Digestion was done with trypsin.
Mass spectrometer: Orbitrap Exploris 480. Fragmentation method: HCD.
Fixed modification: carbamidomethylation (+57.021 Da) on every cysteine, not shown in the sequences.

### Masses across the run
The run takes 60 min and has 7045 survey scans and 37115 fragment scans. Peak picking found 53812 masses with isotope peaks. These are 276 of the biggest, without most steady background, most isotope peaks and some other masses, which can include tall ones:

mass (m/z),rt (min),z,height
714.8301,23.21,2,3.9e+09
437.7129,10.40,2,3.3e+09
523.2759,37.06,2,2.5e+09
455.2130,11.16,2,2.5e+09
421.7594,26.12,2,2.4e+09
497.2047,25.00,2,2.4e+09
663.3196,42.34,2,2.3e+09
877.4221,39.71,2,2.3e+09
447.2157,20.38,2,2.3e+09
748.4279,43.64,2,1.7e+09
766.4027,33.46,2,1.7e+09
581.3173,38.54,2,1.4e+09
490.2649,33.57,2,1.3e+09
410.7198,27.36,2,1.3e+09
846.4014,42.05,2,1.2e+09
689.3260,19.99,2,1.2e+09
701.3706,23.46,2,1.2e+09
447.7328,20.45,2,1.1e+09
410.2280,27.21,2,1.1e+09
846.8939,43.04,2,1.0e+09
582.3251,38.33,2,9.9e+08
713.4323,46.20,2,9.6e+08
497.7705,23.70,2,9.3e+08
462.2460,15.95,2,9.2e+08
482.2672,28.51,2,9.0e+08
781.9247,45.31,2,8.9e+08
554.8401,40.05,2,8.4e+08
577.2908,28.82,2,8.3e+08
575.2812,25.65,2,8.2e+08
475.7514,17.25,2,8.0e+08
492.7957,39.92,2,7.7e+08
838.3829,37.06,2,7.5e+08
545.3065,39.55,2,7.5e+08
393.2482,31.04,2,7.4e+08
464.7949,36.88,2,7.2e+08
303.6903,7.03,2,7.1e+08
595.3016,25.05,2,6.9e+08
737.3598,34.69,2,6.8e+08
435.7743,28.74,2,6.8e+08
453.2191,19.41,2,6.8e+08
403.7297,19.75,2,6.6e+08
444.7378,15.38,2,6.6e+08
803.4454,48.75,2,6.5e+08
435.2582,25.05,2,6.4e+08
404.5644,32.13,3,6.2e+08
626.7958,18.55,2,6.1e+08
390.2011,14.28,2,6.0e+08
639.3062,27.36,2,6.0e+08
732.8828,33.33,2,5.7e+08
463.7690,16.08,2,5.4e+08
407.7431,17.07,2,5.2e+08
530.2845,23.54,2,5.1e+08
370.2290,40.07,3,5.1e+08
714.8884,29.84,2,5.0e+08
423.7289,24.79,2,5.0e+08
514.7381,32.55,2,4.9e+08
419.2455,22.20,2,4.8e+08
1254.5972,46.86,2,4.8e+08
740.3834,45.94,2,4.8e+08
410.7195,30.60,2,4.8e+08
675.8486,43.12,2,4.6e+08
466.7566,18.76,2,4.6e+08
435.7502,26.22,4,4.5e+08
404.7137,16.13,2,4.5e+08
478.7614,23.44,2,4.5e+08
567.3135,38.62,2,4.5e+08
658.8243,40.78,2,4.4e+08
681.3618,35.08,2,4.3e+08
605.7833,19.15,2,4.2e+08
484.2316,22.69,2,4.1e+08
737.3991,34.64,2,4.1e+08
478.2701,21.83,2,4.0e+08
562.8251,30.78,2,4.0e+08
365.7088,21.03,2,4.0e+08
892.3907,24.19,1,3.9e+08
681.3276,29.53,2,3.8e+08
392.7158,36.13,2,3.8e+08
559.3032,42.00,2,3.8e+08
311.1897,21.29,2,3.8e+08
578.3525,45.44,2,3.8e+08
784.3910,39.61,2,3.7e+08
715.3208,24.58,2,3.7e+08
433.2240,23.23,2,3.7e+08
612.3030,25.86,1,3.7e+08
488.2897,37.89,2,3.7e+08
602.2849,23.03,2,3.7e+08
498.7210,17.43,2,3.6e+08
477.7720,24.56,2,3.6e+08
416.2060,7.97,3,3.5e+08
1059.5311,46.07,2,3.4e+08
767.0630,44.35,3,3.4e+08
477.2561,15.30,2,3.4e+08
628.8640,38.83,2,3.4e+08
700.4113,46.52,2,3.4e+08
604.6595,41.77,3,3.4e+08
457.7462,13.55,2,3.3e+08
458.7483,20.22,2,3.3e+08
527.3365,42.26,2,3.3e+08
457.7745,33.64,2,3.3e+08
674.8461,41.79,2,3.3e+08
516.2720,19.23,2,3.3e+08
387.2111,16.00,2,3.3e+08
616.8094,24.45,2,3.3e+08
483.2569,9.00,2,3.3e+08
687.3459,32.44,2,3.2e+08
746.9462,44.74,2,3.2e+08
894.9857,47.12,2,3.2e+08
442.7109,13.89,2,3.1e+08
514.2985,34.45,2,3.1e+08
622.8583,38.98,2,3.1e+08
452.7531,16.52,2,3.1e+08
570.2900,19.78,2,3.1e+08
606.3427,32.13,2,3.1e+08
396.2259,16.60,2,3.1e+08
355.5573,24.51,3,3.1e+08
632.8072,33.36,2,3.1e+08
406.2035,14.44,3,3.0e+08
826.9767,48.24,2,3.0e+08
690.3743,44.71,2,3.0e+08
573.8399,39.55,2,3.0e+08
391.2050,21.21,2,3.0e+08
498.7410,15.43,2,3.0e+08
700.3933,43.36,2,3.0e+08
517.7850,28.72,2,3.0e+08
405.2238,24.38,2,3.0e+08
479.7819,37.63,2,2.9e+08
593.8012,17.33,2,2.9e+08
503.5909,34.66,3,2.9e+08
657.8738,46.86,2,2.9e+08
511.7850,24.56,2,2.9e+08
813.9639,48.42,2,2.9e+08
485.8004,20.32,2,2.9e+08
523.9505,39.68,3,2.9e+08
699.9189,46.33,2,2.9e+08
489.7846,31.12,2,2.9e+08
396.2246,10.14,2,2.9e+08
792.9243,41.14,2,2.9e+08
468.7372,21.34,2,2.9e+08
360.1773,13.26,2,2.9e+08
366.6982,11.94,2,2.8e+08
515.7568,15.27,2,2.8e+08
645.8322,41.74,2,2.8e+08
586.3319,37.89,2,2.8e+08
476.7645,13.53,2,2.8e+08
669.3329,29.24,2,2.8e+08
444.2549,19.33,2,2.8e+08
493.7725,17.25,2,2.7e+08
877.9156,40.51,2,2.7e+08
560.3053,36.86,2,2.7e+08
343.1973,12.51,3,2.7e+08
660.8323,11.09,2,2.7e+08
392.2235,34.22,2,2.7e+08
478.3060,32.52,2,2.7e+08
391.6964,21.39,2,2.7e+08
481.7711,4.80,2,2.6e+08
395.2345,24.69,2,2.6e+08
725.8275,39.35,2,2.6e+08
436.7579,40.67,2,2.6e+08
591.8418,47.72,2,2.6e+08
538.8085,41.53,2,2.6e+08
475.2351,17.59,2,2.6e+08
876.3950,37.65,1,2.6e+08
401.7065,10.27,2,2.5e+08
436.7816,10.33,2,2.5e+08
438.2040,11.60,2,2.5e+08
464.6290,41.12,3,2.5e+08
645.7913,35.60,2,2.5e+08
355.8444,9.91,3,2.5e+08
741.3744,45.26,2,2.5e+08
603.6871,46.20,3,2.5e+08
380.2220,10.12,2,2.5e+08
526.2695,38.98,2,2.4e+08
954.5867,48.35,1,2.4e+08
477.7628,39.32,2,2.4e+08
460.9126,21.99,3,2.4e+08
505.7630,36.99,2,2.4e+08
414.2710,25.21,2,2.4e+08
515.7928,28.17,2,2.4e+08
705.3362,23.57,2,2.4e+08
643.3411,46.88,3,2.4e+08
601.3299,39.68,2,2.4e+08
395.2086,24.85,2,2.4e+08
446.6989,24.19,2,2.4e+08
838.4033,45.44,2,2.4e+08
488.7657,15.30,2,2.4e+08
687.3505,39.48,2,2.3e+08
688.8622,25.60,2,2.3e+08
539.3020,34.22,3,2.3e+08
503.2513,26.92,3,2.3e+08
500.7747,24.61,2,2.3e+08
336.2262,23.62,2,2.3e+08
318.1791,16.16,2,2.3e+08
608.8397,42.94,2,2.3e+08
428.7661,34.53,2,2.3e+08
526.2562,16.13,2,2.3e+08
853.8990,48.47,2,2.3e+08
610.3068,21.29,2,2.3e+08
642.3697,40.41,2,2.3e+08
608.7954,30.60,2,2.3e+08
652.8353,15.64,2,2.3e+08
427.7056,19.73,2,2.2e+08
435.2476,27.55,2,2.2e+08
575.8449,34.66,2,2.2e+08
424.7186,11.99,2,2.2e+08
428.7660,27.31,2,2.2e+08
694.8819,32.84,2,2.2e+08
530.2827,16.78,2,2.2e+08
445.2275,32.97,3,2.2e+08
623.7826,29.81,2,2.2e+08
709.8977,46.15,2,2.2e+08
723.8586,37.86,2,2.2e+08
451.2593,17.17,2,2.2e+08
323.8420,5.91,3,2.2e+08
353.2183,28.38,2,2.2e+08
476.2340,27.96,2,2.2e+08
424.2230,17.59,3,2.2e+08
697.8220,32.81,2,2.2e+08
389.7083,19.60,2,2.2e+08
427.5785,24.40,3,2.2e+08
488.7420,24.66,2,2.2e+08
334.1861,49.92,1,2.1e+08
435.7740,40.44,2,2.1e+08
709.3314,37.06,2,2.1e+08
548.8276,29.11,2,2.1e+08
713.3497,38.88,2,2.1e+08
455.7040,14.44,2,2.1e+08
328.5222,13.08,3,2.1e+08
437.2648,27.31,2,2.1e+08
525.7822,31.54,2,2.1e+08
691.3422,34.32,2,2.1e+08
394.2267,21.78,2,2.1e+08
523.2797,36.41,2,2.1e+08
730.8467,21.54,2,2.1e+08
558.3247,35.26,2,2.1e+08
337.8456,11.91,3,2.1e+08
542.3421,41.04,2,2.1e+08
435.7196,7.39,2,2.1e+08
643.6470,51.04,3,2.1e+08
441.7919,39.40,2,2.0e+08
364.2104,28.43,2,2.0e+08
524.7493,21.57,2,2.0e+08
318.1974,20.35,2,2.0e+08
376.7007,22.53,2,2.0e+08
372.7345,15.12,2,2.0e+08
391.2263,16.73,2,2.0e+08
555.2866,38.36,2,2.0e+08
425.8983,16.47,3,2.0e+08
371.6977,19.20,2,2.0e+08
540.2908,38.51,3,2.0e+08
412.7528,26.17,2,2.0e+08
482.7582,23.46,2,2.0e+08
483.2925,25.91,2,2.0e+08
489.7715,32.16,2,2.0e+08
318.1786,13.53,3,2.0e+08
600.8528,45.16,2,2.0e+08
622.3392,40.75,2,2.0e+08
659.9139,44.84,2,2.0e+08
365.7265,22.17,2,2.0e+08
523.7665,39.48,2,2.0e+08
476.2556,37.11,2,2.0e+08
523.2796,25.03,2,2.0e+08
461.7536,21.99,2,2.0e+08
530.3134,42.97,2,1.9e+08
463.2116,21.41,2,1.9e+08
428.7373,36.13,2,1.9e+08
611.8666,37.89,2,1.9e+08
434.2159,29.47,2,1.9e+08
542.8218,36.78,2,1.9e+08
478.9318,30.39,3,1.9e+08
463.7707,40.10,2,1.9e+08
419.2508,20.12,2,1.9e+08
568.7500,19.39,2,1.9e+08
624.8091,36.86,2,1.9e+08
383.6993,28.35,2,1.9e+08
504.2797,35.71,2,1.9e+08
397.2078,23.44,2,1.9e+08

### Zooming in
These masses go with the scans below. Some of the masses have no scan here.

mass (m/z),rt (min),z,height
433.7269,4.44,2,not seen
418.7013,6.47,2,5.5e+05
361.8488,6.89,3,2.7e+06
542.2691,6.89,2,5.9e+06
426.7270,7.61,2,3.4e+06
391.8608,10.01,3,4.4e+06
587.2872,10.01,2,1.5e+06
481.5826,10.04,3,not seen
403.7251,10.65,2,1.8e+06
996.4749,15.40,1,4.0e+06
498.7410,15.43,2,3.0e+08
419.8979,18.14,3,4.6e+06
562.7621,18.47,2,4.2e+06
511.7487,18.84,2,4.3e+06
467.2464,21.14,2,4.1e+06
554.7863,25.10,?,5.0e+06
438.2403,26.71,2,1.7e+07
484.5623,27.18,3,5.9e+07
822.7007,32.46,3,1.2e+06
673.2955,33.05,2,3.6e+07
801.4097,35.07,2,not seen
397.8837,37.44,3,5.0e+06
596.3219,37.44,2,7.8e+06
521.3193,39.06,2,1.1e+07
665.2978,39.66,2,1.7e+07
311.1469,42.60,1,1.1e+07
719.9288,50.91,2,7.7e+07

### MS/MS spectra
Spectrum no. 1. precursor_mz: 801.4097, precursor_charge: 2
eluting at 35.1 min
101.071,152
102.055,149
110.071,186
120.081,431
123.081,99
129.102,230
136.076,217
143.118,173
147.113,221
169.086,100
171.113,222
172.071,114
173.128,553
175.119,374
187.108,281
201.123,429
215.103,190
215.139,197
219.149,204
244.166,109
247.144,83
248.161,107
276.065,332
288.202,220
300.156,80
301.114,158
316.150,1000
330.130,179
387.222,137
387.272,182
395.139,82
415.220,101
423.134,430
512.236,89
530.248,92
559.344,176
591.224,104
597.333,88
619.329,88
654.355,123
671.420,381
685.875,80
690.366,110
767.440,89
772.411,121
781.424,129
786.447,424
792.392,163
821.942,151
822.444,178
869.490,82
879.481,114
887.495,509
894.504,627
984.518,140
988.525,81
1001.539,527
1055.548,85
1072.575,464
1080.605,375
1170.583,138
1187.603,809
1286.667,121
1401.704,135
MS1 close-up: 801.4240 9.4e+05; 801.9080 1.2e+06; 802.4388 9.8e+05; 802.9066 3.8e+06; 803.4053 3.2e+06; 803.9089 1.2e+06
Proposed peptides:
1) SLDVDANTN[+0.9840]GQVVIR (confidence 99%)
Matched peaks: 175.119 (y1), 288.202 (y2), 387.272 (y3), 671.420 (y6), 786.447 (y7), 887.495 (y8), 1001.539 (y9), 1072.575 (y10), 1187.603 (y11), 1286.667 (y12), 1401.704 (y13), 201.123 (b2), 316.150 (b3), 415.220 (b4), 530.248 (b5), 869.490 (y8-H2O), 984.518 (y9-NH3), 1055.548 (y10-NH3), 1170.583 (y11-NH3), 512.236 (b5-H2O), 173.128 (a2), 387.222 (a4), 187.108 (internal-DV-CO), 215.103 (internal-DV), 301.114 (internal-DAN), 330.130 (internal-DVD), 101.071 (imm(Q))

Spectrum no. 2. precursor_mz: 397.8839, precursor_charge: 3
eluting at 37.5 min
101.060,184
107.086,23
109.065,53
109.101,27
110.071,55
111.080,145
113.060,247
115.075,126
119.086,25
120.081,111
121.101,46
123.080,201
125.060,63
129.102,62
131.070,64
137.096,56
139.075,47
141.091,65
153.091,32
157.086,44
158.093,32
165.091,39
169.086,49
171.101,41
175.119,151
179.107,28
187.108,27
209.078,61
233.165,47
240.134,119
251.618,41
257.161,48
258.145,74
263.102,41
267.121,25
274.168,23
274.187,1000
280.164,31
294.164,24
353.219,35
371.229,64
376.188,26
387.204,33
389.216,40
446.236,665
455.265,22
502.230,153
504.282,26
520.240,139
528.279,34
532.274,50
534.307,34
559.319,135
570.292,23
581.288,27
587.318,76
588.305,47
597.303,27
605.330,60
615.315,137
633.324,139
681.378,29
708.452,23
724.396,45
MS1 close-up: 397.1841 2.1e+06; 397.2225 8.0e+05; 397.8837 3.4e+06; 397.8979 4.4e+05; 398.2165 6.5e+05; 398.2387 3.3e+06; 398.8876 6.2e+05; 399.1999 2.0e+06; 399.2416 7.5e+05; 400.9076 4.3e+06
Proposed peptides:
1) EKFDIIGDVR (confidence 99%)
Matched peaks: 175.119 (y1), 274.187 (y2), 389.216 (y3), 446.236 (y4), 559.319 (y5), 280.164 (y5^2), 258.145 (b2), 520.240 (b4), 633.324 (b5), 158.093 (y1-NH3), 257.161 (y2-NH3), 240.134 (b2-H2O), 387.204 (b3-H2O), 502.230 (b4-H2O), 251.618 (b4-H2O^2), 615.315 (b5-H2O), 605.330 (a5), 263.102 (internal-FD), 376.188 (internal-FDI), 504.282 (internal-KFDI), 120.081 (imm(F))

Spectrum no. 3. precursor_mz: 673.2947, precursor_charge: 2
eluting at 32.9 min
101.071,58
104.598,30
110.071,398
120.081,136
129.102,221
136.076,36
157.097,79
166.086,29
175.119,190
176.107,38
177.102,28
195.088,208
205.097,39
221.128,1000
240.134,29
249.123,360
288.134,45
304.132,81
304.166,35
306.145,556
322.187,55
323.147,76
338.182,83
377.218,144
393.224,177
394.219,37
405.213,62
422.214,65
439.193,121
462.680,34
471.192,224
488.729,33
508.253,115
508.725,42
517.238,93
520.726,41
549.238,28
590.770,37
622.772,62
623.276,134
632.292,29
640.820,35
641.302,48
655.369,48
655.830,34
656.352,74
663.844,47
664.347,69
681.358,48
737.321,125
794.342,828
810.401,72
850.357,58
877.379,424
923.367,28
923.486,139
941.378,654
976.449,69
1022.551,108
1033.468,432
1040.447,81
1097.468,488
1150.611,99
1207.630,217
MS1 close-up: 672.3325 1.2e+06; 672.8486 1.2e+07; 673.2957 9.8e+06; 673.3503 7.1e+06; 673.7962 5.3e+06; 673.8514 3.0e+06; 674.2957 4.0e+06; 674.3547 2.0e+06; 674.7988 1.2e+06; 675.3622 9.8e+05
Proposed peptides:
1) TFGVM[+15.9949]GNDDAFR (confidence 99%)
Matched peaks: 175.119 (y1), 322.187 (y2), 393.224 (y3), 508.253 (y4), 623.276 (y5), 737.321 (y6), 794.342 (y7), 941.378 (y8), 471.192 (y8^2), 1040.447 (y9), 520.726 (y9^2), 1097.468 (y10), 549.238 (y10^2), 622.772 (y11^2), 249.123 (b2), 306.145 (b3), 405.213 (b4), 877.379 (y8-CH4SO), 923.367 (y8-H2O), 439.193 (y8-CH4SO^2), 462.680 (y8-NH3^2), 976.449 (y9-CH4SO), 488.729 (y9-CH4SO^2), 1033.468 (y10-CH4SO), 517.238 (y10-CH4SO^2), 590.770 (y11-CH4SO^2), 288.134 (b3-H2O), 221.128 (a2), 377.218 (a4), 129.102 (internal-GV-CO), 157.097 (internal-GV), 177.102 (internal-FG-CO), 205.097 (internal-FG), 304.132 (internal-GVM[+15.9949]), 304.166 (internal-FGV), 120.081 (imm(F))
Apparently also in the isolation window: HGQVLELTEYR, 2+, precursor 672.85. Ions: 195.088 (b2), 323.147 (b3), 338.182 (y2), 422.214 (b4), 681.358 (y5), 810.401 (y6), 923.486 (y7), 1022.551 (y8), 1150.611 (y9), 1207.630 (y10)

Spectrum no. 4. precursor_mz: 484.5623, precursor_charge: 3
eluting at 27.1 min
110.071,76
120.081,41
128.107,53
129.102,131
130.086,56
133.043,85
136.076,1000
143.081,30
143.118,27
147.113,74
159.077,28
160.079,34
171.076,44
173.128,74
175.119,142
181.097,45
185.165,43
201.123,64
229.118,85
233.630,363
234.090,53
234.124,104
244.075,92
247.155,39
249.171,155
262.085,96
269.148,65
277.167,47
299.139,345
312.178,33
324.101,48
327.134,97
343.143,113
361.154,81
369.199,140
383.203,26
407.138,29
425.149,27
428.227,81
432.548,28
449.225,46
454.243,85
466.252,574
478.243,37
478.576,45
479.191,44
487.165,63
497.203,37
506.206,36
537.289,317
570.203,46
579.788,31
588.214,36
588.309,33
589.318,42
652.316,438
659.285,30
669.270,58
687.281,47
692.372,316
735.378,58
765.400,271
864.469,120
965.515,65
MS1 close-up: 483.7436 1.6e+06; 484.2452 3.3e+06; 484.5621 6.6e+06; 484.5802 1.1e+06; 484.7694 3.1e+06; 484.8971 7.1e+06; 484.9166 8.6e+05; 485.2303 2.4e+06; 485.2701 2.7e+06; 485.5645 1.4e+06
Proposed peptides: no peptide assigned

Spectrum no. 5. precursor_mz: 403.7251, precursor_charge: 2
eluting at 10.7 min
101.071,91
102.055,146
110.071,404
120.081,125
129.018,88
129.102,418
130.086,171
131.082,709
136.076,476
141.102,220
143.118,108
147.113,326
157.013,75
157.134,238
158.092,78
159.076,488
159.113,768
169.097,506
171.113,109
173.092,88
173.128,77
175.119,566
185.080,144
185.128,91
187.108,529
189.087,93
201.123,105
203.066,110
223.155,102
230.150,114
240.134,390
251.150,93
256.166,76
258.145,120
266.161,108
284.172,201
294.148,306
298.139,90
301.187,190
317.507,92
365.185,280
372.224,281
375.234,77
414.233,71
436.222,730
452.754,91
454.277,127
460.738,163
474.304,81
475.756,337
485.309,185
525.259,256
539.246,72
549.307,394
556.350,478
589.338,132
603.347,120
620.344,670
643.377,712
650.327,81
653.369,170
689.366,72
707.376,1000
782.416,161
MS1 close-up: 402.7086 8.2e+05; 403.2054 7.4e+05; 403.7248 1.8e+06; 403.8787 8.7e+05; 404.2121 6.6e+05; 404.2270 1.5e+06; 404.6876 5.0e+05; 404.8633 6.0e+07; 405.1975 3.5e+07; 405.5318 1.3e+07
Proposed peptides:
1) VSAIAAM[+15.9949]K (confidence 99%)
Matched peaks: 147.113 (y1), 294.148 (y2), 365.185 (y3), 436.222 (y4), 549.307 (y5), 620.344 (y6), 707.376 (y7), 187.108 (b2), 258.145 (b3), 129.102 (y1-H2O), 130.086 (y1-NH3), 301.187 (y3-CH4SO), 372.224 (y4-CH4SO), 485.309 (y5-CH4SO), 643.377 (y7-CH4SO), 689.366 (y7-H2O), 169.097 (b2-H2O), 240.134 (b3-H2O), 159.113 (a2), 230.150 (a3), 256.166 (internal-AIA)

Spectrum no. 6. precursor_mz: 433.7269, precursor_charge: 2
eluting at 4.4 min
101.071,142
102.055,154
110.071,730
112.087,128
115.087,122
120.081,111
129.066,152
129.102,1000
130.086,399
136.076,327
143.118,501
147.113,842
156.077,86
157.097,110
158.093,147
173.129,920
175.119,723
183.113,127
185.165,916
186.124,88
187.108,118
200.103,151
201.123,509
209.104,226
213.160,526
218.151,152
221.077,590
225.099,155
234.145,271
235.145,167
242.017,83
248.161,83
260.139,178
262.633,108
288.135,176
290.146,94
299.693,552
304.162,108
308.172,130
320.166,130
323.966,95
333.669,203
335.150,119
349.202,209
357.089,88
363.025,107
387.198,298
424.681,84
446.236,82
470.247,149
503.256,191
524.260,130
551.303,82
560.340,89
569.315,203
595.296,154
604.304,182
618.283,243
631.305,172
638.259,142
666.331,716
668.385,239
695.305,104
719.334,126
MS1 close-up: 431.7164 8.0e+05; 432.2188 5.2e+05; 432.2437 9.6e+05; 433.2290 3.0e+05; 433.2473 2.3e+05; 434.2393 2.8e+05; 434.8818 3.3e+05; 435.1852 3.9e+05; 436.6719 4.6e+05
Proposed peptides:
1) TVAAHPDR (confidence 99%)
Matched peaks: 175.119 (y1), 290.146 (y2), 387.198 (y3), 524.260 (y4), 262.633 (y4^2), 595.296 (y5), 666.331 (y6), 333.669 (y6^2), 201.123 (b2), 158.093 (y1-NH3), 183.113 (b2-H2O), 173.129 (a2), 110.071 (imm(H)), 112.087 (imm(R-NH3))

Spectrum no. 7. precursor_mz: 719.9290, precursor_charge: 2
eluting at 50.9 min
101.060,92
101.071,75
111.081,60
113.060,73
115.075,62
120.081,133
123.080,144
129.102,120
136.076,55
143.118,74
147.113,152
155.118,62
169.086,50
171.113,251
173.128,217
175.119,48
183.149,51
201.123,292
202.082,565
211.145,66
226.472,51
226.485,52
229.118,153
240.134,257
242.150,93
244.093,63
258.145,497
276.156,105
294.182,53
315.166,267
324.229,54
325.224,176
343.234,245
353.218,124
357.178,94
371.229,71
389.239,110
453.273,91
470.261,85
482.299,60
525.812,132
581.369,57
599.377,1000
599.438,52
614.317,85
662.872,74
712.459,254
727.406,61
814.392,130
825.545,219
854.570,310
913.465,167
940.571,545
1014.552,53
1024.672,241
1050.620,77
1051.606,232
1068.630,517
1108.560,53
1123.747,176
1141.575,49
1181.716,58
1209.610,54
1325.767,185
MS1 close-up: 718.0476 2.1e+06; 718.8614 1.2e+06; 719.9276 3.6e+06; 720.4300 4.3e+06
Proposed peptides:
1) IGSIQDLLPLLEK (confidence 99%)
Matched peaks: 147.113 (y1), 276.156 (y2), 389.239 (y3), 599.377 (y5), 712.459 (y6), 825.545 (y7), 940.571 (y8), 1068.630 (y9), 1181.716 (y10), 1325.767 (y12), 171.113 (b2), 258.145 (b3), 371.229 (b4), 614.317 (b6), 727.406 (b7), 1050.620 (b10), 129.102 (y1-H2O), 581.369 (y5-H2O), 1051.606 (y9-NH3), 525.812 (y9-H2O^2), 240.134 (b3-H2O), 353.218 (b4-H2O), 143.118 (a2), 343.234 (a4), 173.128 (internal-SI-CO), 183.149 (internal-LP-CO), 201.123 (internal-SI), 211.145 (internal-LP), 229.118 (internal-DL), 242.150 (internal-IQ), 244.093 (internal-QD), 324.229 (internal-LLP), 357.178 (internal-IQD), 453.273 (internal-PLLE), 470.261 (internal-IQDL), 101.071 (imm(Q))

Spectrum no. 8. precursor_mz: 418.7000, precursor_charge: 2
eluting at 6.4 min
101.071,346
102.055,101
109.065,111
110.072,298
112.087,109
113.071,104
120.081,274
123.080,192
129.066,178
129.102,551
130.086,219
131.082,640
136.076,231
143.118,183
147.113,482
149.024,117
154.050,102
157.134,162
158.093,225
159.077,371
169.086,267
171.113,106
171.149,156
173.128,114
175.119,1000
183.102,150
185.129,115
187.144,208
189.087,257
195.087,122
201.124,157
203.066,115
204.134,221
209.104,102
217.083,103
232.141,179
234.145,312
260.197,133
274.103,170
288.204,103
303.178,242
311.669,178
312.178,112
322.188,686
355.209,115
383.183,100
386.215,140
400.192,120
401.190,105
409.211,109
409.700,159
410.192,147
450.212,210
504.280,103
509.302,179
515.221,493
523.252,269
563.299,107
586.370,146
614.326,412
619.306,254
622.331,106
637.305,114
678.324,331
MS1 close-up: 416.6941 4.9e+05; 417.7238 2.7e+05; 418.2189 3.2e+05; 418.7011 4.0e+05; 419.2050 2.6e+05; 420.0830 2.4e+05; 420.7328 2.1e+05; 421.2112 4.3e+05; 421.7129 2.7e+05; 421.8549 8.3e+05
Proposed peptides:
1) SADIQM[+15.9949]R (confidence 95%)
Matched peaks: 175.119 (y1), 450.212 (y3), 563.299 (y4), 678.324 (y5), 159.077 (b2), 274.103 (b3), 158.093 (y1-NH3), 386.215 (y3-CH4SO), 614.326 (y5-CH4SO), 131.082 (a2), 410.192 (p-NH3^2), 101.071 (imm(Q)), 112.087 (imm(R-NH3))

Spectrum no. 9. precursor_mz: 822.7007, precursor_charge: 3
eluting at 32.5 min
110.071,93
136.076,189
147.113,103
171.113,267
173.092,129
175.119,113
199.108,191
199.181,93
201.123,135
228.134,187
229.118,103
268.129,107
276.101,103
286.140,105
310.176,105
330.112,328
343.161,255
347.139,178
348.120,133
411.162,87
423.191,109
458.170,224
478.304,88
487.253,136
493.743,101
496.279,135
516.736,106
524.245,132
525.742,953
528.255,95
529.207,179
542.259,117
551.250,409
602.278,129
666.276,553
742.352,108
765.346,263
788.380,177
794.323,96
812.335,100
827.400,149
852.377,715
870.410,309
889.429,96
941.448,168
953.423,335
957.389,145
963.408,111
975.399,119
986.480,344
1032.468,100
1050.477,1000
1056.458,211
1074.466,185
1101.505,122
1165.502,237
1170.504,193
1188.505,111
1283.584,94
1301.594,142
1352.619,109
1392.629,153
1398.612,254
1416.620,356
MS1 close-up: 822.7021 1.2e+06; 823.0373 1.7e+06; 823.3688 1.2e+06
Proposed peptides:
1) EAM[+15.9949]QAGAHYVGGLDPTSVDGAM[+15.9949]EK (confidence 99%)
Matched peaks: 147.113 (y1), 423.191 (y3), 551.250 (y5), 666.276 (y6), 765.346 (y7), 852.377 (y8), 953.423 (y9), 1050.477 (y10), 525.742 (y10^2), 1165.502 (y11), 1392.629 (y14), 348.120 (b3), 812.335 (b8), 975.399 (b9), 1074.466 (b10), 1188.505 (b12), 1301.594 (b13), 1416.620 (b14), 487.253 (y5-CH4SO), 602.278 (y6-CH4SO), 788.380 (y8-CH4SO), 889.429 (y9-CH4SO), 986.480 (y10-CH4SO), 1032.468 (y10-H2O), 493.743 (y10-CH4SO^2), 516.736 (y10-H2O^2), 1101.505 (y11-CH4SO), 330.112 (b3-H2O), 458.170 (b4-H2O), 529.207 (b5-H2O), 794.323 (b8-H2O), 957.389 (b9-H2O), 1056.458 (b10-H2O), 1170.504 (b12-H2O), 1283.584 (b13-H2O), 1352.619 (b14-CH4SO), 1398.612 (b14-H2O), 173.092 (a2), 171.113 (internal-GL), 199.108 (internal-PT), 201.123 (internal-LD-CO), 228.134 (internal-GGL), 229.118 (internal-LD), 276.101 (internal-M[+15.9949]Q), 286.140 (internal-GLD), 343.161 (internal-GGLD), 347.139 (internal-AM[+15.9949]Q), 110.071 (imm(H)), 136.076 (imm(Y))

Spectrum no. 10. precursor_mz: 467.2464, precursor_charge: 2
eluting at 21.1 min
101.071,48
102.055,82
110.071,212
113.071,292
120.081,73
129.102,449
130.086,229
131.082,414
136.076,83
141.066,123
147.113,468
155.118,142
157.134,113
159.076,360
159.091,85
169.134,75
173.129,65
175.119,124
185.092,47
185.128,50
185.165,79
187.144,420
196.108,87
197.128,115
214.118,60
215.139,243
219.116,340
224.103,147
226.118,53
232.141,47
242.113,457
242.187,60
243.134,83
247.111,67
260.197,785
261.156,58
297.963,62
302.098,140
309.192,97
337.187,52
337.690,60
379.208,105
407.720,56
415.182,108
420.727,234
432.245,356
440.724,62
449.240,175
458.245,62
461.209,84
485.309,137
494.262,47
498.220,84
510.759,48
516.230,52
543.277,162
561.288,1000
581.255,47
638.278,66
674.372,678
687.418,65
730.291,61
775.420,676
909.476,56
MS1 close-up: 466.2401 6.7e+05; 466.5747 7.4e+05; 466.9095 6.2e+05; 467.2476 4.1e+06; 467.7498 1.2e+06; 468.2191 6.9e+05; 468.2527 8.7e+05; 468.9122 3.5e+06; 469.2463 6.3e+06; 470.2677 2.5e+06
Proposed peptides:
1) GTTLQ[+0.9840]GDLK (confidence 99%)
Matched peaks: 147.113 (y1), 260.197 (y2), 432.245 (y4), 561.288 (y5), 674.372 (y6), 337.690 (y6^2), 775.420 (y7), 159.076 (b2), 129.102 (y1-H2O), 130.086 (y1-NH3), 242.187 (y2-H2O), 543.277 (y5-H2O), 379.208 (y7-H2O^2), 141.066 (b2-H2O), 242.113 (b3-H2O), 131.082 (a2), 458.245 (p-H2O^2), 187.144 (internal-TL-CO), 197.128 (internal-TL-H2O), 215.139 (internal-TL), 243.134 (internal-LQ[+0.9840]), 302.098 (internal-Q[+0.9840]GD), 415.182 (internal-LQ[+0.9840]GD)

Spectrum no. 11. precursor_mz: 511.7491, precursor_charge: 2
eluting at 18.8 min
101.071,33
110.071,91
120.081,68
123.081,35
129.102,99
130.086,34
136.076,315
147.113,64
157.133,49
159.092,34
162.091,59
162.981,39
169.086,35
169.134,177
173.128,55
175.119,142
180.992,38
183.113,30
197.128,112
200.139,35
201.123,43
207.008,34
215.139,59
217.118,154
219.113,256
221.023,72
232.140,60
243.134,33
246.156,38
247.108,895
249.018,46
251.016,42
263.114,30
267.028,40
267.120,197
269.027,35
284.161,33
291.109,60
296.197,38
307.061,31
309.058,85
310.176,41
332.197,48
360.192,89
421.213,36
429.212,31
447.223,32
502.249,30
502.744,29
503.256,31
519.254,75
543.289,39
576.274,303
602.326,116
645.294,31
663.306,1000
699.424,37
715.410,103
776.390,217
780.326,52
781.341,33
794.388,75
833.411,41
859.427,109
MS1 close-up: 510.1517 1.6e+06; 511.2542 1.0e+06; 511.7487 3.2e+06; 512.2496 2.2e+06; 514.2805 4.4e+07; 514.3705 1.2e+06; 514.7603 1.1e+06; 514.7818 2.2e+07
Proposed peptides:
1) [+26.0157]-YGISGGASER (confidence 85%)
Matched peaks: 175.119 (y1), 519.254 (y5), 576.274 (y6), 663.306 (y7), 776.390 (y8), 833.411 (y9), 247.108 (b2), 360.192 (b3), 447.223 (b4), 645.294 (y7-H2O), 429.212 (b4-H2O), 162.091 (a1), 219.113 (a2), 332.197 (a3), 502.744 (p-H2O^2), 173.128 (internal-IS-CO), 183.113 (internal-IS-H2O), 201.123 (internal-IS), 136.076 (imm(Y))

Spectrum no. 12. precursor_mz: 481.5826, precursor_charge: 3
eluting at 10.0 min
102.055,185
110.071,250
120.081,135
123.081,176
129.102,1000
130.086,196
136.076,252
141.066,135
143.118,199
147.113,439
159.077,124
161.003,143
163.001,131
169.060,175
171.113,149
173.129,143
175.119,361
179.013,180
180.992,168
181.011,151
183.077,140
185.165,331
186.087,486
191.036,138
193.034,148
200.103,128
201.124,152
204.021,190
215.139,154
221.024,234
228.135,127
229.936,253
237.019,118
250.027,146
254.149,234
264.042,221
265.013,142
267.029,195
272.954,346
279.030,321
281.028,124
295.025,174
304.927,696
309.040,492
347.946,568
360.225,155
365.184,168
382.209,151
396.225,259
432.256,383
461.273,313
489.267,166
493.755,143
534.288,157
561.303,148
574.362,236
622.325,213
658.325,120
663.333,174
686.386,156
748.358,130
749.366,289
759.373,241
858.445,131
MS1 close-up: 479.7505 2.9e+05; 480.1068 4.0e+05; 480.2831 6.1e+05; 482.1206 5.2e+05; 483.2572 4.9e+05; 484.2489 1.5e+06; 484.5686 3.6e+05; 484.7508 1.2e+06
Proposed peptides:
1) AQGTVQVTHTGTSR (confidence 90%)
Matched peaks: 175.119 (y1), 658.325 (y6), 759.373 (y7), 858.445 (y8), 493.755 (y9^2), 622.325 (y12^2), 200.103 (b2), 534.288 (y10-H2O^2), 183.077 (b2-NH3), 110.071 (imm(H))

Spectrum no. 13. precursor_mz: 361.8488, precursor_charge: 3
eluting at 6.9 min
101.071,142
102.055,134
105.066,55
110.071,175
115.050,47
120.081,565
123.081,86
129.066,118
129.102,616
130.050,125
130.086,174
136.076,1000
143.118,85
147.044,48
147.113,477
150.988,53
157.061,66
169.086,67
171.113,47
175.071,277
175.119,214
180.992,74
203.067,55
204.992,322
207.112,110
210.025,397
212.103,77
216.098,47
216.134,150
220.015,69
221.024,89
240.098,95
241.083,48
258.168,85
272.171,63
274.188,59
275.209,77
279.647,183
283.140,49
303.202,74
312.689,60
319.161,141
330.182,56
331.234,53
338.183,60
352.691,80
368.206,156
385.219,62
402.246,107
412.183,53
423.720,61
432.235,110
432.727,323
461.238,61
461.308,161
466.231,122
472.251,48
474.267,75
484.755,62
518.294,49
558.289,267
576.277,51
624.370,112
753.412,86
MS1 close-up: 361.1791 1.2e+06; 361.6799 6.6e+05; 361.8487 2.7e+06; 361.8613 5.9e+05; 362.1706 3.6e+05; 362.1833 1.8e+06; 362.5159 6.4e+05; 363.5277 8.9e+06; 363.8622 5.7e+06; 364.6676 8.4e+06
Proposed peptides:
1) DSQEYVSKK (confidence 99%)
Matched peaks: 147.113 (y1), 275.209 (y2), 461.308 (y4), 624.370 (y5), 312.689 (y5^2), 753.412 (y6), 484.755 (y8^2), 203.067 (b2), 129.102 (y1-H2O), 130.086 (y1-NH3), 368.206 (y6-H2O^2), 432.235 (y7-H2O^2), 432.727 (y7-NH3^2), 175.071 (a2), 101.071 (imm(Q)), 102.055 (imm(E)), 136.076 (imm(Y))

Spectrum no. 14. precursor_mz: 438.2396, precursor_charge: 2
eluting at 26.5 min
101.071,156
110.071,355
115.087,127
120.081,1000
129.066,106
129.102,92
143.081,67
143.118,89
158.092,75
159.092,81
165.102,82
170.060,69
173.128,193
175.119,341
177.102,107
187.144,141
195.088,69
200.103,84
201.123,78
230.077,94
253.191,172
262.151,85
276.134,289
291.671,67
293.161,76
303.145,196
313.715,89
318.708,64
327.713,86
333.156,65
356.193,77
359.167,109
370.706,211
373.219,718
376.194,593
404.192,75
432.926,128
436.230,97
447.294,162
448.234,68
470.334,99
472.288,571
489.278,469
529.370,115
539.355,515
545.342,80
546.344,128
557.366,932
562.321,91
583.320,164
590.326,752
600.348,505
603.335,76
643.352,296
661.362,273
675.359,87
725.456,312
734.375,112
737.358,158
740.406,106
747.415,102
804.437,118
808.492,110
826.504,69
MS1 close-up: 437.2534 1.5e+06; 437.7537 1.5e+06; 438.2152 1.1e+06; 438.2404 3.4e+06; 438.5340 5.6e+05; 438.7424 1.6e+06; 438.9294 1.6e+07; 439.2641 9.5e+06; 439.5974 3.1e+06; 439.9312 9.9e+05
Proposed peptides:
1) AGFQVPTR (confidence 99%)
Matched peaks: 175.119 (y1), 373.219 (y3), 472.288 (y4), 600.348 (y5), 747.415 (y6), 804.437 (y7), 129.066 (b2), 276.134 (b3), 404.192 (b4), 158.092 (y1-NH3), 356.193 (y3-NH3), 583.320 (y5-NH3), 291.671 (y5-H2O^2), 101.071 (a2), 333.156 (internal-GFQ), 120.081 (imm(F))

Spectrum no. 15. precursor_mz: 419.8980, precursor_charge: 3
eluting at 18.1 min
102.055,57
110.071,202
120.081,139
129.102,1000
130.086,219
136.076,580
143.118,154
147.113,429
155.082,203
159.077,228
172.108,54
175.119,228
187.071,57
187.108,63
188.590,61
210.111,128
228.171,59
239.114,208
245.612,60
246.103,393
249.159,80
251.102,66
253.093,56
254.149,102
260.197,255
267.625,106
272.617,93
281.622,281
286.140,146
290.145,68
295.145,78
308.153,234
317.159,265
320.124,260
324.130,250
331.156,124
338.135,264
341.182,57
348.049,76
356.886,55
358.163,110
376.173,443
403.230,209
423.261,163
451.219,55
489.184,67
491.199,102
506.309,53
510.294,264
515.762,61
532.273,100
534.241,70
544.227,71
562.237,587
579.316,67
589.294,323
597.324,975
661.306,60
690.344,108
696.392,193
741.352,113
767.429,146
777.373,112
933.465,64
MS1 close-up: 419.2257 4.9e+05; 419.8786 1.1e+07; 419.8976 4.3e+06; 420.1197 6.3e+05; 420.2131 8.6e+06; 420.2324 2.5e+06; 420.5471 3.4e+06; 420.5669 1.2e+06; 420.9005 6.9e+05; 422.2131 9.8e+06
Proposed peptides:
1) VKPGVSTGELDR (confidence 90%)
Matched peaks: 175.119 (y1), 290.145 (y2), 403.230 (y3), 532.273 (y4), 589.294 (y5), 690.344 (y6), 777.373 (y7), 933.465 (y9), 515.762 (y10^2), 228.171 (b2), 102.055 (imm(E))

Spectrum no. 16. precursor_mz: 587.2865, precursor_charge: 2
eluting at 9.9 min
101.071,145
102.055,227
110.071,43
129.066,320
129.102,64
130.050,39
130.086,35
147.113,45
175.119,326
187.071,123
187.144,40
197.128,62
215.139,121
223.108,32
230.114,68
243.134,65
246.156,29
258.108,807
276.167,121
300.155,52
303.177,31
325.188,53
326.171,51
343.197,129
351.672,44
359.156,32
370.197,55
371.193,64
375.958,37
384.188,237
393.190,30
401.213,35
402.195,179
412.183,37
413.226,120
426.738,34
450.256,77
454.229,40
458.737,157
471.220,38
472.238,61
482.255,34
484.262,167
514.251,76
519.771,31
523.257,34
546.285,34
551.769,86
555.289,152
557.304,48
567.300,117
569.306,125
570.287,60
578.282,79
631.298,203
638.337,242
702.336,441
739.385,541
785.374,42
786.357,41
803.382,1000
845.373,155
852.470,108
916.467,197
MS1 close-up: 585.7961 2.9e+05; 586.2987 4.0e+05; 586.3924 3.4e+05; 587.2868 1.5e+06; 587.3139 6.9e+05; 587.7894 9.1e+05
Proposed peptides:
1) AGEITAM[+15.9949]AHTR (confidence 99%)
Matched peaks: 175.119 (y1), 276.167 (y2), 413.226 (y3), 484.262 (y4), 631.298 (y5), 702.336 (y6), 351.672 (y6^2), 803.382 (y7), 402.195 (y7^2), 916.467 (y8), 458.737 (y8^2), 523.257 (y9^2), 551.769 (y10^2), 129.066 (b2), 258.108 (b3), 371.193 (b4), 472.238 (b5), 567.300 (y5-CH4SO), 638.337 (y6-CH4SO), 739.385 (y7-CH4SO), 785.374 (y7-H2O), 786.357 (y7-NH3), 370.197 (y7-CH4SO^2), 393.190 (y7-H2O^2), 852.470 (y8-CH4SO), 426.738 (y8-CH4SO^2), 514.251 (y9-H2O^2), 519.771 (y10-CH4SO^2), 454.229 (b5-H2O), 101.071 (a2), 230.114 (a3), 343.197 (a4), 555.289 (p-CH4SO^2), 578.282 (p-H2O^2), 187.071 (internal-GE), 187.144 (internal-IT-CO), 197.128 (internal-IT-H2O), 215.139 (internal-IT), 243.134 (internal-EI), 300.155 (internal-GEI), 102.055 (imm(E)), 110.071 (imm(H))

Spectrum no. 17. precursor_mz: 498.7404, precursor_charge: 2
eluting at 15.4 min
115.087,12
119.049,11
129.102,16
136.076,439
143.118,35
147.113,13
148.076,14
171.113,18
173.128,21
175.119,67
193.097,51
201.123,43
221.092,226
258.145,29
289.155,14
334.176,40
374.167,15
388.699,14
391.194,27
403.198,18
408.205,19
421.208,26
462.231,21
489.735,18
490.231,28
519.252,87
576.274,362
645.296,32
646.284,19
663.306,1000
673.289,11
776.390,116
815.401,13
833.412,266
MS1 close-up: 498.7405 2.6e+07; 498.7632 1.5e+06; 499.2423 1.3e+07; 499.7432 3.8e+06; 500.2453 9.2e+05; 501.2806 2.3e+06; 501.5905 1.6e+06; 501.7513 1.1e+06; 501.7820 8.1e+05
Against scan 11, this peptide measures about 26.02 Da lighter. The peaks in common include scan 11's y1, y5, y6, y7, y8 and y9. Shifted by that mass: scan 11's b2 to 221.092, b3 to 334.176, b4 to 421.208.
Proposed peptides:
1) YGISGGASER (confidence 99%)
Matched peaks: 175.119 (y1), 391.194 (y3), 462.231 (y4), 519.252 (y5), 576.274 (y6), 663.306 (y7), 776.390 (y8), 388.699 (y8^2), 833.412 (y9), 221.092 (b2), 334.176 (b3), 421.208 (b4), 374.167 (y3-NH3), 645.296 (y7-H2O), 646.284 (y7-NH3), 815.401 (y9-H2O), 408.205 (y9-H2O^2), 403.198 (b4-H2O), 193.097 (a2), 489.735 (p-H2O^2), 490.231 (p-NH3^2), 143.118 (internal-GI-CO), 171.113 (internal-GI), 173.128 (internal-IS-CO), 201.123 (internal-IS), 258.145 (internal-GIS), 136.076 (imm(Y))

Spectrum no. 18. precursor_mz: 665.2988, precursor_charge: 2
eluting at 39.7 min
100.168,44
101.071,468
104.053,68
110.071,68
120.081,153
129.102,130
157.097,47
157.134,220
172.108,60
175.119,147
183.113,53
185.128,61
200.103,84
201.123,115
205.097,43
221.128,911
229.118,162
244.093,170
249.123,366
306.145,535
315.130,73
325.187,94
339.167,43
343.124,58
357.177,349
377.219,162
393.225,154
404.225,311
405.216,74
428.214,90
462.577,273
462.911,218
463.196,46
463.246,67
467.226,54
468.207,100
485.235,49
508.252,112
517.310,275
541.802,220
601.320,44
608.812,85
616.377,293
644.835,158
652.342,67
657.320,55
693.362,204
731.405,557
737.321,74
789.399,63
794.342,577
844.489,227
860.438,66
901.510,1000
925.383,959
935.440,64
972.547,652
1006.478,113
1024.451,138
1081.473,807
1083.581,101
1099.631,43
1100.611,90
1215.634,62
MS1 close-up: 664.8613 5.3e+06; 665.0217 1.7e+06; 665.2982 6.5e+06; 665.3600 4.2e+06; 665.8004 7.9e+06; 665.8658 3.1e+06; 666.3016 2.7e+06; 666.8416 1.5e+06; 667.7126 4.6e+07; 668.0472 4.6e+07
Compared with scan 3, this peptide measures about 15.99 Da lighter. Recurring here: scan 3's b2, b3, b4, y1, y3, y4, y6 and y7. Moved by the same mass, divided by the ion's charge: scan 3's y8 to 925.383, y8^2 to 463.196, y9 to 1024.451, y10 to 1081.473.
Proposed peptides:
1) TFGVMGNDDAFR (confidence 99%)
Matched peaks: 175.119 (y1), 393.225 (y3), 508.252 (y4), 737.321 (y6), 794.342 (y7), 925.383 (y8), 463.196 (y8^2), 1024.451 (y9), 1081.473 (y10), 249.123 (b2), 306.145 (b3), 405.216 (b4), 221.128 (a2), 377.219 (a4), 104.053 (imm(M)), 120.081 (imm(F))
Apparently also in the isolation window: LDQAGLDVLGTAR, 2+, precursor 664.86. Ions: 229.118 (b2), 357.177 (b3), 404.225 (y4), 428.214 (b4), 485.235 (b5), 517.310 (y5), 616.377 (y6), 731.405 (y7), 844.489 (y8), 901.510 (y9), 972.547 (y10), 1100.611 (y11), 1215.634 (y12)

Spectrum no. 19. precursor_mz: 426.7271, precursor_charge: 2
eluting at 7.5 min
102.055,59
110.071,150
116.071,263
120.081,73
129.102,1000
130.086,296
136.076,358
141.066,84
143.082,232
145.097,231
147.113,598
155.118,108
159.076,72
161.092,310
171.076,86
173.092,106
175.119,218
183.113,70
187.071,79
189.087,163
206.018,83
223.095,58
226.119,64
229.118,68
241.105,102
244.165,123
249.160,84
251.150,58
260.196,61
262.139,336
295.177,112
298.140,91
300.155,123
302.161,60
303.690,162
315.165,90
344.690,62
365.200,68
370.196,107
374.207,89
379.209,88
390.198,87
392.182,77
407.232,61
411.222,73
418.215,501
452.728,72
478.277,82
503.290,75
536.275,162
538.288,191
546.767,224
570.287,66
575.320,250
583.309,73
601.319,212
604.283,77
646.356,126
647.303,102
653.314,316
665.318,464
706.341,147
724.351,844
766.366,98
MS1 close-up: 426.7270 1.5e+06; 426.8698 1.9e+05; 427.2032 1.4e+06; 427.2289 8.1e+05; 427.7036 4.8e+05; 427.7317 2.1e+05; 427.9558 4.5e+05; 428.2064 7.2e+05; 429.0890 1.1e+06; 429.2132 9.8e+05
Proposed peptides:
1) KADLYDK (confidence 99%)
Matched peaks: 147.113 (y1), 262.139 (y2), 538.288 (y4), 653.314 (y5), 724.351 (y6), 315.165 (b3), 706.341 (b6), 129.102 (y1-H2O), 130.086 (y1-NH3), 183.113 (b2-NH3), 298.140 (b3-NH3), 411.222 (b4-NH3), 418.215 (p-NH3^2), 300.155 (internal-ADL), 392.182 (internal-DLY), 136.076 (imm(Y))

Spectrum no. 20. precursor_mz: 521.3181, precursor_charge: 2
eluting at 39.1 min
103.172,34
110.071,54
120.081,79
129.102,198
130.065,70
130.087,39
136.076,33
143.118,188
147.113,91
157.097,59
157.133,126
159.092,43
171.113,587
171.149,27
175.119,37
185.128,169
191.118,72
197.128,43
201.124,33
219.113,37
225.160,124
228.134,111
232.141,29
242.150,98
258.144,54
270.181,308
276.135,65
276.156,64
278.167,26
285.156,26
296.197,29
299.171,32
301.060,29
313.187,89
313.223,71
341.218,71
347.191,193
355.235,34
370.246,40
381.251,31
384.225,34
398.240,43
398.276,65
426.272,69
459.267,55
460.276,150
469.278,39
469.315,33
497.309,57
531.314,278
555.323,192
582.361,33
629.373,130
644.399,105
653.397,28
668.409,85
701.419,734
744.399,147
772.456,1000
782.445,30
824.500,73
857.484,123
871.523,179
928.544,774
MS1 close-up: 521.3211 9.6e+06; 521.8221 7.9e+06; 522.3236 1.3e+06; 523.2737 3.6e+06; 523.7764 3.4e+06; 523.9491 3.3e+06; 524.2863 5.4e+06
Proposed peptides:
1) IGVAGIALAEK (confidence 99%)
Matched peaks: 147.113 (y1), 276.156 (y2), 347.191 (y3), 460.276 (y4), 531.314 (y5), 644.399 (y6), 701.419 (y7), 772.456 (y8), 871.523 (y9), 928.544 (y10), 171.113 (b2), 270.181 (b3), 341.218 (b4), 398.240 (b5), 582.361 (b7), 129.102 (y1-H2O), 130.087 (y1-NH3), 258.144 (y2-H2O), 143.118 (a2), 313.223 (a4), 370.246 (a5), 157.097 (internal-GV), 157.133 (internal-IA-CO), 185.128 (internal-IA), 228.134 (internal-GVA), 242.150 (internal-AGI), 285.156 (internal-GVAG), 313.187 (internal-AGIA), 355.235 (internal-GIAL)

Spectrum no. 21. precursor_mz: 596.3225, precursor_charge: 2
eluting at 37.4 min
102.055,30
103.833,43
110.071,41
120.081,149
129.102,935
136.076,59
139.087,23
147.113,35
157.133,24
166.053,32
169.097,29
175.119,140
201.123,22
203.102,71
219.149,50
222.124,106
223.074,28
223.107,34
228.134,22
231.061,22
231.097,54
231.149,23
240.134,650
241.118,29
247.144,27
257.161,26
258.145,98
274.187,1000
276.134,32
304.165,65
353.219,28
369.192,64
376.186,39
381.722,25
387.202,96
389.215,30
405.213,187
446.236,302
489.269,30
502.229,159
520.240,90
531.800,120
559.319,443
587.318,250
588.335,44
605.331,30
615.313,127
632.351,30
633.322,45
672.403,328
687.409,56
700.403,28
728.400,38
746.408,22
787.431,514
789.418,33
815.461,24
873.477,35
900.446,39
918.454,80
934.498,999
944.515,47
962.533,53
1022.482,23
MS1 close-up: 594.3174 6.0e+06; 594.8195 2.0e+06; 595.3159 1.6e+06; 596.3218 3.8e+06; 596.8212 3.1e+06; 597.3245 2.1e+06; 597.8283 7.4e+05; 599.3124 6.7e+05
The same neutral mass as scan 2, at another charge and at about the same time. The peaks in common include that scan's b2, b4, b5, y1, y2, y3, y4 and y5.
Proposed peptides:
1) EKFDIIGDVR (confidence 99%)
Matched peaks: 175.119 (y1), 274.187 (y2), 389.215 (y3), 446.236 (y4), 559.319 (y5), 672.403 (y6), 787.431 (y7), 934.498 (y8), 531.800 (y9^2), 258.145 (b2), 405.213 (b3), 520.240 (b4), 633.322 (b5), 746.408 (b6), 918.454 (b8), 257.161 (y2-NH3), 240.134 (b2-H2O), 241.118 (b2-NH3), 387.202 (b3-H2O), 502.229 (b4-H2O), 615.313 (b5-H2O), 728.400 (b6-H2O), 900.446 (b8-H2O), 102.055 (a1), 605.331 (a5), 587.318 (p-H2O^2), 376.186 (internal-FDI), 489.269 (internal-FDII), 120.081 (imm(F))

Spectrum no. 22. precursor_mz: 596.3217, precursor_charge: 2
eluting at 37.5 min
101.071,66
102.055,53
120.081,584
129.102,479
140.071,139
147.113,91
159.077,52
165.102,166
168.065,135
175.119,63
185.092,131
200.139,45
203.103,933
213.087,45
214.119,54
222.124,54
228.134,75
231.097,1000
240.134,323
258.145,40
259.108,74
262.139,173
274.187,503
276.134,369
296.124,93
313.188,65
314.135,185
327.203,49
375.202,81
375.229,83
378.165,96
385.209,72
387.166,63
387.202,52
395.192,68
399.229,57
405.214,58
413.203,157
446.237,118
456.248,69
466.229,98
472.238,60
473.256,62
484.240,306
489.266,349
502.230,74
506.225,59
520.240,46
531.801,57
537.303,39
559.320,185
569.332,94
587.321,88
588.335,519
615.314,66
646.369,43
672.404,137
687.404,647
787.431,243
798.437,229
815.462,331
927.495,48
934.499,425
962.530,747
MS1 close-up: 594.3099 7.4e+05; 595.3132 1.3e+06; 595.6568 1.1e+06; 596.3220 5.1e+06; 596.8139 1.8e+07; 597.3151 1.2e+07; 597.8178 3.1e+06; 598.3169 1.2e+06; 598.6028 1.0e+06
Same neutral mass as scan 2, at another charge and at about the same time. Shared peaks include that scan's b2, b4, y1, y2, y4 and y5.
Proposed peptides:
1) EKFDIIGDVR (confidence 99%)
Matched peaks: 175.119 (y1), 274.187 (y2), 446.237 (y4), 559.320 (y5), 672.404 (y6), 787.431 (y7), 934.499 (y8), 531.801 (y9^2), 258.145 (b2), 405.214 (b3), 520.240 (b4), 240.134 (b2-H2O), 387.202 (b3-H2O), 502.230 (b4-H2O), 615.314 (b5-H2O), 102.055 (a1), 587.321 (p-H2O^2), 385.209 (internal-IGDV), 120.081 (imm(F))

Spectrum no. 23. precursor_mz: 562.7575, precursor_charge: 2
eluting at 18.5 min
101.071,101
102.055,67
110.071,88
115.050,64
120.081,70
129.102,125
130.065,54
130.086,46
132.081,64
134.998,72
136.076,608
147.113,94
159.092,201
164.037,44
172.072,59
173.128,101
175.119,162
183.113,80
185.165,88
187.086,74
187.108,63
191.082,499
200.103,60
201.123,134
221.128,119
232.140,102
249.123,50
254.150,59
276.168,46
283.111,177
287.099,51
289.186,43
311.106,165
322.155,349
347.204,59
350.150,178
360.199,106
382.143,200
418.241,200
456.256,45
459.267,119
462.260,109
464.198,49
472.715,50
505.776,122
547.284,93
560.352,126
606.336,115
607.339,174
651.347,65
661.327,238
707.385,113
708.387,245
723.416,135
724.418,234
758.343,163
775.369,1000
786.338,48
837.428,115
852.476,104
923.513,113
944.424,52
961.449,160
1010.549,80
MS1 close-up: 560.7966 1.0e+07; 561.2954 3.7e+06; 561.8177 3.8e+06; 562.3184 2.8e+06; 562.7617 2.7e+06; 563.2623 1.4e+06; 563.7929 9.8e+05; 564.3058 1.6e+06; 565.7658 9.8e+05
Proposed peptides:
1) YWNNEAATR (confidence 99%)
Matched peaks: 175.119 (y1), 276.168 (y2), 347.204 (y3), 418.241 (y4), 547.284 (y5), 661.327 (y6), 775.369 (y7), 961.449 (y8), 350.150 (b2), 464.198 (b3), 758.343 (y7-NH3), 944.424 (y8-NH3), 472.715 (y8-NH3^2), 322.155 (a2), 102.055 (imm(E)), 136.076 (imm(Y)), 159.092 (imm(W))
Apparently also in the isolation window: GGGDETFVQGR, 2+, precursor 561.76. Ions: 115.050 (b2), 172.072 (b3), 232.140 (y2), 287.099 (b4), 360.199 (y3), 459.267 (y4), 606.336 (y5), 707.385 (y6)

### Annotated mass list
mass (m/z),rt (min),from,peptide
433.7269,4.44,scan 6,TVAAHPDR
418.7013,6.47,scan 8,SADIQM[+15.9949]R
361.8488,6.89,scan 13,DSQEYVSKK
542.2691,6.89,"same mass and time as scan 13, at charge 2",DSQEYVSKK
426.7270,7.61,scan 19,KADLYDK
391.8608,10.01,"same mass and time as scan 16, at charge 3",AGEITAM[+15.9949]AHTR
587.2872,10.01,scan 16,AGEITAM[+15.9949]AHTR
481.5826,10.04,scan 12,AQGTVQVTHTGTSR
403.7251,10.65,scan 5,VSAIAAM[+15.9949]K
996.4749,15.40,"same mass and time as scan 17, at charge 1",YGISGGASER
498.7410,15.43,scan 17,YGISGGASER
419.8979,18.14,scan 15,VKPGVSTGELDR
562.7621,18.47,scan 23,YWNNEAATR
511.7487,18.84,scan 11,[+26.0157]-YGISGGASER
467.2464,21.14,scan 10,GTTLQ[+0.9840]GDLK
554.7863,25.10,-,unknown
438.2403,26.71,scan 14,AGFQVPTR
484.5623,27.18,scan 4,unknown
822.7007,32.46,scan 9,EAM[+15.9949]QAGAHYVGGLDPTSVDGAM[+15.9949]EK
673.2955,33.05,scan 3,TFGVM[+15.9949]GNDDAFR
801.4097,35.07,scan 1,SLDVDANTN[+0.9840]GQVVIR
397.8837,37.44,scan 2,EKFDIIGDVR
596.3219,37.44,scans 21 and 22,EKFDIIGDVR
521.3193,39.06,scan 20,IGVAGIALAEK
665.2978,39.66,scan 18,TFGVMGNDDAFR
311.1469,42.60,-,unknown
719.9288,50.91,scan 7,IGSIQDLLPLLEK